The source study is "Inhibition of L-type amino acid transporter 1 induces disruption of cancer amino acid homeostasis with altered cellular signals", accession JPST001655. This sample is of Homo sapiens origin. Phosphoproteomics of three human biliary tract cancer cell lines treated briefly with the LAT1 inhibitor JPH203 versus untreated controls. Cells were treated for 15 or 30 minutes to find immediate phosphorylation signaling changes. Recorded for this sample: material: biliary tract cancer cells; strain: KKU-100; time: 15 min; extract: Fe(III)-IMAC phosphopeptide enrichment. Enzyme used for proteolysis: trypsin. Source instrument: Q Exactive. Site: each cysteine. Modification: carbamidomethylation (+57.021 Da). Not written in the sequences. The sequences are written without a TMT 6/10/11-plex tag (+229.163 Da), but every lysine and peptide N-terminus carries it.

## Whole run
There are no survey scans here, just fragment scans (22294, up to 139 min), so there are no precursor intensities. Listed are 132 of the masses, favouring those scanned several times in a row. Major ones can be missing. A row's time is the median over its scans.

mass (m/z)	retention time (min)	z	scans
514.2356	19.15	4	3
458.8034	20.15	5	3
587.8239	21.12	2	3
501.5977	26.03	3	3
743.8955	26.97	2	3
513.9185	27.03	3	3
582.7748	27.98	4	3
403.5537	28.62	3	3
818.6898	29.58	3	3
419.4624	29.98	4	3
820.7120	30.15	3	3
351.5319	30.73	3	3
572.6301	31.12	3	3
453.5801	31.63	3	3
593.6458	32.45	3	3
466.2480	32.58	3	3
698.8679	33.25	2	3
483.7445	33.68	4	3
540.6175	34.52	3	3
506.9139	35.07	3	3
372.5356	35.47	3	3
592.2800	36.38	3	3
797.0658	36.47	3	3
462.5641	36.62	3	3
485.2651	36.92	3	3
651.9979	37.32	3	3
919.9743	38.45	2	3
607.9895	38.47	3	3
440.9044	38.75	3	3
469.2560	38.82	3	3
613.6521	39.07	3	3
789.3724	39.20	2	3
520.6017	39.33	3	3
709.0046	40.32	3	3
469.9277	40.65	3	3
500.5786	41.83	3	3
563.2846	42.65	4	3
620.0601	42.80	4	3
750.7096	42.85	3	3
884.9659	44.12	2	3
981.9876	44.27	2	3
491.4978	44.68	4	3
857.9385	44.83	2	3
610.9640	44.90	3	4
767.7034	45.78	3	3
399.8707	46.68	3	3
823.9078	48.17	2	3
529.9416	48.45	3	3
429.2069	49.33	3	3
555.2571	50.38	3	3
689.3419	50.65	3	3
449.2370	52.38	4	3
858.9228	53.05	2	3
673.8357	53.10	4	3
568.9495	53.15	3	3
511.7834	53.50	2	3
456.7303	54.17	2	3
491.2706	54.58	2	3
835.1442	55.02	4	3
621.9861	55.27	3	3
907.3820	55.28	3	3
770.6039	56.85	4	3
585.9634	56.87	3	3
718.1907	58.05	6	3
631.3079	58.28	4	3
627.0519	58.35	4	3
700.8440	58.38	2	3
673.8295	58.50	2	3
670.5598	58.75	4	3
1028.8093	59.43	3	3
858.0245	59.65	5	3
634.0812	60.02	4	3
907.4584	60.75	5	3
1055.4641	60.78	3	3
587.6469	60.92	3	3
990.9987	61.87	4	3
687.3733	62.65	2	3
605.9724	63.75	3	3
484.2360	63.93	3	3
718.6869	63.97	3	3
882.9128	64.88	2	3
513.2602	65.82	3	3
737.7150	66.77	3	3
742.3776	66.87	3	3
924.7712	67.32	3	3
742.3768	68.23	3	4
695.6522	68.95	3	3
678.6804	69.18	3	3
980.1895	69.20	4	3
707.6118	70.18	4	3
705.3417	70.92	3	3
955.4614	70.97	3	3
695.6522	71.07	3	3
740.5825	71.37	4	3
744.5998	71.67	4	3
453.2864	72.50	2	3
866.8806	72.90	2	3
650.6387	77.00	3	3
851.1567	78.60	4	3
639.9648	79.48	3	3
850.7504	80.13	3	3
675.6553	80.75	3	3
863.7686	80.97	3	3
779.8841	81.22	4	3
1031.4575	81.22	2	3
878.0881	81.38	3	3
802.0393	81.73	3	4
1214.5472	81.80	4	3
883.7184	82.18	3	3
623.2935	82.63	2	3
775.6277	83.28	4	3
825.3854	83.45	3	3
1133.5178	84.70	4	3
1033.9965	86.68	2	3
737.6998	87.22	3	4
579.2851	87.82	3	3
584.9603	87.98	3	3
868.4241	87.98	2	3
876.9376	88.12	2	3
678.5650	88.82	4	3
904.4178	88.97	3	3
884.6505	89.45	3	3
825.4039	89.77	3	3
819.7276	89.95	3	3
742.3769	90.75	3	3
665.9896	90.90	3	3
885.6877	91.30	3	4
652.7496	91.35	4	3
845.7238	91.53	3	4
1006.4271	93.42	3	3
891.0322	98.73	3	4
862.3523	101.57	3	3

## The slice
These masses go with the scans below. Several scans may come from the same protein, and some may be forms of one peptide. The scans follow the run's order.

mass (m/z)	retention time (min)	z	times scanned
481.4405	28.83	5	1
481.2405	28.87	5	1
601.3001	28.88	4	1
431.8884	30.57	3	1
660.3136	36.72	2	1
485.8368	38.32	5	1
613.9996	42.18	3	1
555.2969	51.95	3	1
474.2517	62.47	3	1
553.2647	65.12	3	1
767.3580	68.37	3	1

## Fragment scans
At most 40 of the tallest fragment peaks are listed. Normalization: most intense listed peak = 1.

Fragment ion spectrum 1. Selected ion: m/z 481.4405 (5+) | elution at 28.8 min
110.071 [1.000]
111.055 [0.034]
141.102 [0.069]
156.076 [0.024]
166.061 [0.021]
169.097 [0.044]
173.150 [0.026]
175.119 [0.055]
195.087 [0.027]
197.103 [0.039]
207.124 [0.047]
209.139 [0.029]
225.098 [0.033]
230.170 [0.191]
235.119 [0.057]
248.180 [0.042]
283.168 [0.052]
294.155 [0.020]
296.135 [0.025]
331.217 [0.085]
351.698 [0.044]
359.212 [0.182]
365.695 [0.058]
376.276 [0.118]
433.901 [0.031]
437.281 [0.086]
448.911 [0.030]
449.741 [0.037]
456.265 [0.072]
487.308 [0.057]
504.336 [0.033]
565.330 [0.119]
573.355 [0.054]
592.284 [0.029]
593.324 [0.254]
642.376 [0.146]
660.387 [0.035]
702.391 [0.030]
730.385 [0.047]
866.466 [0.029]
Marked peaks: 376.276 y1 +K; 504.336 y2 +Q; 359.212 b1 +E; 456.265 b2 +P; 593.324 b3 +H; 730.385 b4 +H; 365.695 b4 2+; 449.741 b6 2+ +PA; 487.308 y2-NH3; 573.355 y3-H3PO4; 660.387 y4-H3PO4; 331.217 a1; 565.330 a3; 702.391 a4; 141.102 internal-PA-CO; 169.097 internal-PA; 195.087 internal-GH; 197.103 internal-SH-CO; 207.124 internal-PH-CO; 225.098 internal-SH; 235.119 internal-PH; 294.155 internal-GHV; 296.135 internal-TGH; 592.284 internal-PAQTGH; 110.071 immonium H; 230.170 whole tag
Match: EPHHPAQTGHVSHSS[+79.9663]QK with an M+1 precursor (0.70); EPHHPAQTGHVSHS[+79.9663]SQK with an M+1 precursor (0.10); EPHHPAQTGHVS[+79.9663]HSSQK with an M+1 precursor (0.05)
The site of the modification is ambiguous.

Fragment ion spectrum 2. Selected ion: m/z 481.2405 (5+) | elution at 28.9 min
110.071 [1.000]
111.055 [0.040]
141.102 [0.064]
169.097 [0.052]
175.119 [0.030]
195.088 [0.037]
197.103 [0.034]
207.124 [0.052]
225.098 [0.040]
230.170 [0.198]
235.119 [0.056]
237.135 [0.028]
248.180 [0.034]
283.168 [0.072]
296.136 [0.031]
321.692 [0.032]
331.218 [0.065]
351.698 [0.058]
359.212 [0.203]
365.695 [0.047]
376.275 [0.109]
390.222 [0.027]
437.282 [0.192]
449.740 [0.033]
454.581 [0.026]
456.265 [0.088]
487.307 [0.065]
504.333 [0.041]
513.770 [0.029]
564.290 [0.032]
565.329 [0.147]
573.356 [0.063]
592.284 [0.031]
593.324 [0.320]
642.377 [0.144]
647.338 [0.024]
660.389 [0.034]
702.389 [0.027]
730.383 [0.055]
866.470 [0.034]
Marked peaks: 376.275 y1 +K; 504.333 y2 +Q; 359.212 b1 +E; 456.265 b2 +P; 593.324 b3 +H; 730.383 b4 +H; 365.695 b4 2+; 449.740 b6 2+ +PA; 513.770 b7 2+ +Q; 564.290 b8 2+ +T; 487.307 y2-NH3; 573.356 y3-H3PO4; 660.389 y4-H3PO4; 331.218 a1; 565.329 a3; 702.389 a4; 141.102 internal-PA-CO; 169.097 internal-PA; 195.088 internal-GH; 197.103 internal-SH-CO; 207.124 internal-PH-CO; 225.098 internal-SH; 235.119 internal-PH; 237.135 internal-HV; 296.136 internal-TGH; 592.284 internal-PAQTGH; 110.071 immonium H; 230.170 whole tag
Match: EPHHPAQTGHVSHSS[+79.9663]QK (0.85); EPHHPAQTGHVSHS[+79.9663]SQK (0.10)
The site of the modification is ambiguous.

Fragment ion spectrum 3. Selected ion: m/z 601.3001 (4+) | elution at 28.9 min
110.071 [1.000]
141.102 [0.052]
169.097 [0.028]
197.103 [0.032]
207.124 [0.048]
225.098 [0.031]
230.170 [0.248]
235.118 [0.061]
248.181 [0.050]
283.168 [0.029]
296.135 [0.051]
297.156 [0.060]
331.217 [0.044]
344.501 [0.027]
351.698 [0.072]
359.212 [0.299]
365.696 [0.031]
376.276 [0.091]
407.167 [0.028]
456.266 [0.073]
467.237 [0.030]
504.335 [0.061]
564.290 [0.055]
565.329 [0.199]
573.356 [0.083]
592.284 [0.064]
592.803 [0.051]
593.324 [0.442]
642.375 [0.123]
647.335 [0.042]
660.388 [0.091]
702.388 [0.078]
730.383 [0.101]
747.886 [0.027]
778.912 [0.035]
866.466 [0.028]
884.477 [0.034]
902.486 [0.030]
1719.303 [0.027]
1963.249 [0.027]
The same neutral mass as scan 2, at another charge and at about the same time. Shared peaks include that scan's b1, b2, b3, b4, b4 2+, b8 2+, y1 and y2.
Marked peaks: 376.276 y1 +K; 504.335 y2 +Q; 359.212 b1 +E; 456.266 b2 +P; 593.324 b3 +H; 730.383 b4 +H; 365.696 b4 2+; 564.290 b8 2+; 592.803 b9 2+ +G; 573.356 y3-H3PO4; 660.388 y4-H3PO4; 884.477 y6-H3PO4; 331.217 a1; 565.329 a3; 702.388 a4; 141.102 internal-PA-CO; 169.097 internal-PA; 197.103 internal-SH-CO; 207.124 internal-PH-CO; 225.098 internal-SH; 235.118 internal-PH; 296.135 internal-TGH; 297.156 internal-PAQ; 592.284 internal-PAQTGH; 110.071 immonium H; 230.170 whole tag
Match: EPHHPAQTGHVSHSS[+79.9663]QK (0.85); EPHHPAQTGHVSHS[+79.9663]SQK (0.10)
The site of the modification is ambiguous.

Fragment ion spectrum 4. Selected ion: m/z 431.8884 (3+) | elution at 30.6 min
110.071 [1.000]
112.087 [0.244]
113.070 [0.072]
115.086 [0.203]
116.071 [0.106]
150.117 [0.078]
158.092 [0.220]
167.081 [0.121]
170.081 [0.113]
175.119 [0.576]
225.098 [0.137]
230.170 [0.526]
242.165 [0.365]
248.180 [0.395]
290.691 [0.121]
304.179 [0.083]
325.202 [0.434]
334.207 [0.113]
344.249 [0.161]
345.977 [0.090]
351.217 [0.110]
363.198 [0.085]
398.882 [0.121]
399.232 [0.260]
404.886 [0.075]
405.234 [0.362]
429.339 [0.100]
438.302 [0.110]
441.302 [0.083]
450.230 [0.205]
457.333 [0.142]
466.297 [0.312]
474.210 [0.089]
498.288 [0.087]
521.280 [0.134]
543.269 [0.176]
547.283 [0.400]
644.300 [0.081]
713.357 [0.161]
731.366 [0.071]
Marked peaks: 175.119 y1 +R; 363.198 y3 +ST; 450.230 y4 +S; 547.283 y5 +P; 242.165 b2 2+ +PR; 290.691 b3 2+ +P; 158.092 y1-NH3; 713.357 y7-H3PO4; 466.297 b2-NH3; 325.202 b4-H3PO4 2+; 399.232 precursor-H3PO4 3+; 112.087 immonium R-NH3; 230.170 whole tag
Match: PRPS[+79.9663]PSSTR (0.99)

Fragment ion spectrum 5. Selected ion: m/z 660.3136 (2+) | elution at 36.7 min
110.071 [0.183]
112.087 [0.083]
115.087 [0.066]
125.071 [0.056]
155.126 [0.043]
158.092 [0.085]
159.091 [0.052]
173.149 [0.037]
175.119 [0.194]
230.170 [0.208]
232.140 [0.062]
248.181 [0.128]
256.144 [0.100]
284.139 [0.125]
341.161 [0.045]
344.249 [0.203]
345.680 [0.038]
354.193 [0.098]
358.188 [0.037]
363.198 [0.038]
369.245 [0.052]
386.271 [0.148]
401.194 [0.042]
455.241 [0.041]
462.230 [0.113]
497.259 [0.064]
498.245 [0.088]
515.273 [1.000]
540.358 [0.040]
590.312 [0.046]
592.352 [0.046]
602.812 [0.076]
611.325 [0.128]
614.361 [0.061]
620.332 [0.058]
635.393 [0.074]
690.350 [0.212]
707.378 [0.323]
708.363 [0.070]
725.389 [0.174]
Marked peaks: 175.119 y1 +R; 232.140 y2 +G; 515.273 y4 +PW; 386.271 b1 +R; 158.092 y1-NH3; 401.194 y3-NH3; 497.259 y4-H2O; 498.245 y4-NH3; 592.352 b3-H3PO4; 707.378 b4-H3PO4; 354.193 b4-H3PO4 2+; 611.325 precursor-H3PO4 2+; 256.144 internal-PW-CO; 284.139 internal-PW; 341.161 internal-PWG; 110.071 immonium H; 112.087 immonium R-NH3; 159.091 immonium W; 230.170 whole tag
Match: RHS[+79.9663]DPWGR (0.99)

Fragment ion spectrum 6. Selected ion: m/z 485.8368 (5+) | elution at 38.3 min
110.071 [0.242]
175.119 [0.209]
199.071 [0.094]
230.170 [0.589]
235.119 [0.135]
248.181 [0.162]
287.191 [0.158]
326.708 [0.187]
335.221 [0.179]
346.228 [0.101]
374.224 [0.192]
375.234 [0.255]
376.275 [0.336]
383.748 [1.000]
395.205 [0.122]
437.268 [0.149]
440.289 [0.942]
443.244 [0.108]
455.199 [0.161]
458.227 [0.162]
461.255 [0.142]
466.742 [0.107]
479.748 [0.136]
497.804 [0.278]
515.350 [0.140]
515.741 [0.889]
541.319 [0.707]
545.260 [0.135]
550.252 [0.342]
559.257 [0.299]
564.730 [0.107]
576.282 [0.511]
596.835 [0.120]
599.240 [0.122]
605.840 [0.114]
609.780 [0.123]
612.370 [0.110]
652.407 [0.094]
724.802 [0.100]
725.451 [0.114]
Marked peaks: 376.275 y1 +K; 335.221 y3 2+ +HR; 383.748 y4 2+ +P; 440.289 y5 2+ +L; 497.804 y6 2+ +D; 541.319 y7 2+ +S; 605.840 y8 2+ +E; 287.191 b1 +G; 374.224 b2 +S; 461.255 b3 +S; 576.282 b4 +D; 395.205 b6 2+ +GR; 564.730 b9 2+ +GS[+79.9663]D; 515.350 y2-NH3; 652.407 y3-NH3; 326.708 y3-NH3 2+; 375.234 y4-NH3 2+; 596.835 y8-H2O 2+; 443.244 b3-H2O; 458.227 b8-H3PO4 2+; 515.741 b9-H3PO4 2+; 559.257 b10-H3PO4 2+; 599.240 b10-H2O 2+; 724.802 b13-H3PO4 2+; 346.228 a2; 235.119 internal-PH; 110.071 immonium H; 230.170 whole tag
Match: GSSDGRGS[+79.9663]DSESDLPHRK (0.98)

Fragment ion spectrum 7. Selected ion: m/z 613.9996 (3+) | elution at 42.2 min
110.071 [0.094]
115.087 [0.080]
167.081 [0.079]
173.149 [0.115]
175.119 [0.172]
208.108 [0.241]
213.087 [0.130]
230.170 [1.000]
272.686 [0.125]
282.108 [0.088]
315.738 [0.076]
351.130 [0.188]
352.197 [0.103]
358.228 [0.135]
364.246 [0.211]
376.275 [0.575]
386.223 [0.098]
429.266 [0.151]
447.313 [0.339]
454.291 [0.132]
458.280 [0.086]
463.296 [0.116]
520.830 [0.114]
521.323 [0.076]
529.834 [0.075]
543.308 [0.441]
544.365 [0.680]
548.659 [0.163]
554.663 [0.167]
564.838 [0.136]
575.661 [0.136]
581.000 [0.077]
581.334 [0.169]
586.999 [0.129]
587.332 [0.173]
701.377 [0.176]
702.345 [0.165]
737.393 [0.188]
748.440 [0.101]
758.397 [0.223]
Marked peaks: 376.275 y1 +K; 458.280 b2 +VE; 587.332 b3 +E; 701.377 b4 +N; 520.830 y7-H3PO4 2+; 581.000 precursor-H3PO4 3+; 230.170 whole tag; 581.334 precursor-H3PO4 3+ M+1
Match: VEENSVRS[+79.9663]PRK with an M+1 precursor (0.35); VEENS[+79.9663]VRSPRK with an M+1 precursor (0.15)
The site of the modification is ambiguous.

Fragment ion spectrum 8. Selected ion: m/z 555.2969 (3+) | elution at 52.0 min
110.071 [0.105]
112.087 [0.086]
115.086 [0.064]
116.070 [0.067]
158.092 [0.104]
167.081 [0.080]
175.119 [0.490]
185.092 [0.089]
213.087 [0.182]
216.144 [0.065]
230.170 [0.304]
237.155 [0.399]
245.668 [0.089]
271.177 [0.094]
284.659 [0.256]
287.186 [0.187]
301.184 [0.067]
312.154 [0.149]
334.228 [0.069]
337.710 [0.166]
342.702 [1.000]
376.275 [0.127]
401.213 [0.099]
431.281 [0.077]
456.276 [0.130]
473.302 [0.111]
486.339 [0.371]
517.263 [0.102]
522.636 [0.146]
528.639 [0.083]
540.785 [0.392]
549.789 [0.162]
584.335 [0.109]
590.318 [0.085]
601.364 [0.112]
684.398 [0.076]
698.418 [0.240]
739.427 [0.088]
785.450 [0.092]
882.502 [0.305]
Marked peaks: 175.119 y1 +R; 486.339 y4 +VVL; 698.418 y6 +PD; 785.450 y7 +S; 882.502 y8 +P; 473.302 b2 +SR; 237.155 b2 2+; 601.364 b3 +Q; 301.184 b3 2+; 158.092 y1-NH3; 271.177 y2-NH3; 456.276 b2-NH3; 584.335 b3-NH3; 684.398 b4-H3PO4; 342.702 b4-H3PO4 2+; 540.785 b8-H3PO4 2+; 590.318 b9-H3PO4 2+; 522.636 precursor-H3PO4 3+; 167.081 internal-PS-H2O; 185.092 internal-PS; 213.087 internal-PD; 312.154 internal-PDV; 112.087 immonium R-NH3; 230.170 whole tag
Match: SRQT[+79.9663]PSPDVVLR (0.99)

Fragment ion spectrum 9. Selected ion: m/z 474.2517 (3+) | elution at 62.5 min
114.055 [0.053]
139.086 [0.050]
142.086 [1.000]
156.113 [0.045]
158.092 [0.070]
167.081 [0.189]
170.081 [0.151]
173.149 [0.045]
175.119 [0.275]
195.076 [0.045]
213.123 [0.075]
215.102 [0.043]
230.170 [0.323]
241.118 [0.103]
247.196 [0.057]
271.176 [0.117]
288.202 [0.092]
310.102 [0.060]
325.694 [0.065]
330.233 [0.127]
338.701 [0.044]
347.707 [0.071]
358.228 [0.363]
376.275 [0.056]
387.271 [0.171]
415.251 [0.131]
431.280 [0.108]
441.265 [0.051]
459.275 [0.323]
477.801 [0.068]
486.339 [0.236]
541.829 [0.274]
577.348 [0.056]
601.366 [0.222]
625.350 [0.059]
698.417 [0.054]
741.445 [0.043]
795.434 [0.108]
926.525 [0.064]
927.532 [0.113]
Compared with scan 8, the neutral mass is about 243.14 Da lighter. The peaks in common include that scan's y1, y4 and y6. Shifted by that mass: scan 8's b3 to 358.228 (b1 here).
Marked peaks: 175.119 y1 +R; 288.202 y2 +L; 387.271 y3 +V; 486.339 y4 +V; 601.366 y5 +D; 698.417 y6 +P; 358.228 b1 +Q; 459.275 b2 +T; 158.092 y1-NH3; 271.176 y2-NH3; 441.265 b2-H2O; 625.350 b4-H3PO4; 330.233 a1; 431.280 a2; 215.102 internal-DV; 230.170 whole tag
Match: QTPS[+79.9663]PDVVLR (0.98)

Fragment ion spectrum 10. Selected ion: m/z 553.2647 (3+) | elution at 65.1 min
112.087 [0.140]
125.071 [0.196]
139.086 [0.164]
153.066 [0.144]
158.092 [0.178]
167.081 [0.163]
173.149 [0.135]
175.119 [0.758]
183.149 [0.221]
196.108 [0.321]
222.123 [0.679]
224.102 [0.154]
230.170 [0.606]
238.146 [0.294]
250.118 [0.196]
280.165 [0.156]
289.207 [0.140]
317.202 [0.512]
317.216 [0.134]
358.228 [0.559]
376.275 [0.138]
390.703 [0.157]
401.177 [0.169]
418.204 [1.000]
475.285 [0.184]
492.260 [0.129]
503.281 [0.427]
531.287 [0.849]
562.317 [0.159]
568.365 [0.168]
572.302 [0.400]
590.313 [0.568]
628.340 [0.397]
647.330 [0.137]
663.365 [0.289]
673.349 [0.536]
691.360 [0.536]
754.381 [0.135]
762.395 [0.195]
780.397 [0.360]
Marked peaks: 175.119 y1 +R; 418.204 y4 +GGE; 531.287 y5 +L; 628.340 y6 +P; 317.202 b1 +S; 503.281 b2 +W; 590.313 b3 +S; 691.360 b4 +T; 762.395 b5 +A; 158.092 y1-NH3; 401.177 y4-NH3; 572.302 b3-H2O; 673.349 b4-H2O; 289.207 a1; 475.285 a2; 562.317 a3; 663.365 a4; 112.087 immonium R-NH3; 230.170 whole tag
Match: SWSTATS[+79.9663]PLGGER (0.85); SWSTAT[+79.9663]SPLGGER (0.10)
The site of the modification is ambiguous.

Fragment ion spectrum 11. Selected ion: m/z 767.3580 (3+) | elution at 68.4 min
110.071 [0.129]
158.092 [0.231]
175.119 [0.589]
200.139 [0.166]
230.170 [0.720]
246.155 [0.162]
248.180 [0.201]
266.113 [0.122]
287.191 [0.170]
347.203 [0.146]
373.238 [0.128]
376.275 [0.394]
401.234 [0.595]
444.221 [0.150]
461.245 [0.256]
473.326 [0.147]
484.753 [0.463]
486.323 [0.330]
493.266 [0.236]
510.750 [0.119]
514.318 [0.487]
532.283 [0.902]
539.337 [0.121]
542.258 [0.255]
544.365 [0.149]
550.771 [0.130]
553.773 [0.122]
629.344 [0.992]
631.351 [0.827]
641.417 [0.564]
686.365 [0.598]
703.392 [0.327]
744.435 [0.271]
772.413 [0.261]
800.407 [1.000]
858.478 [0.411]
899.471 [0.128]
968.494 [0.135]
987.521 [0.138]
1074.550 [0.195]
Marked peaks: 175.119 y1 +R; 246.155 y2 +A; 347.203 y3 +T; 461.245 y4 +N; 532.283 y5 +A; 631.351 y6 +V; 744.435 y7 +L; 858.478 y8 +N; 987.521 y9 +E; 1074.550 y10 +S; 287.191 b1 +G; 401.234 b2 +N; 514.318 b3 +I; 629.344 b4 +D; 686.365 b5 +G; 800.407 b6 +N; 899.471 b7 +V; 158.092 y1-NH3; 444.221 y4-NH3; 968.494 b8-H3PO4; 373.238 a2; 486.323 a3; 772.413 a6; 230.170 whole tag
Match: GNIDGNVS[+79.9663]CSENLVANTAR (0.98)

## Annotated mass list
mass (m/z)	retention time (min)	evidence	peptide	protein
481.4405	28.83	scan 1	EPHHPAQTGHVSHSS[+79.9663]QK with an M+1 precursor (site uncertain)	PHF3
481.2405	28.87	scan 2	EPHHPAQTGHVSHSS[+79.9663]QK (site uncertain)	PHF3
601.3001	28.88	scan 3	EPHHPAQTGHVSHSS[+79.9663]QK (site uncertain)	PHF3
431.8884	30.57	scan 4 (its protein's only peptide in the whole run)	PRPS[+79.9663]PSSTR	ARHGEF1 (rests on one peptide)
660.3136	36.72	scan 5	RHS[+79.9663]DPWGR	PHF3
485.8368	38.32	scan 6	GSSDGRGS[+79.9663]DSESDLPHRK	LIMCH1
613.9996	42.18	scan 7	VEENSVRS[+79.9663]PRK with an M+1 precursor (only a guess)	PHF3, if the peptide is right
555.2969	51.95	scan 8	SRQT[+79.9663]PSPDVVLR	LIMCH1
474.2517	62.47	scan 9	QTPS[+79.9663]PDVVLR	LIMCH1
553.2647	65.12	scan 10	SWSTATS[+79.9663]PLGGER (site uncertain)	LIMCH1
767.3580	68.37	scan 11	GNIDGNVS[+79.9663]CSENLVANTAR	PHF3

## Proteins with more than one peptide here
- Scans 1, 2, 3, 5 and 11: 3 peptides of PHD finger protein 3 (PHF3, Q92576). These scans cover residues 609-625, 1623-1641 and 1896-1903 of its 2039 residues. Scan 7 may belong here too.
- Scans 6, 8, 9 and 10: 4 peptides of LIM and calponin homology domains-containing protein 1 (LIMCH1, Q9UPQ0). These scans cover residues 212-241 and 297-309 of its 1083 residues.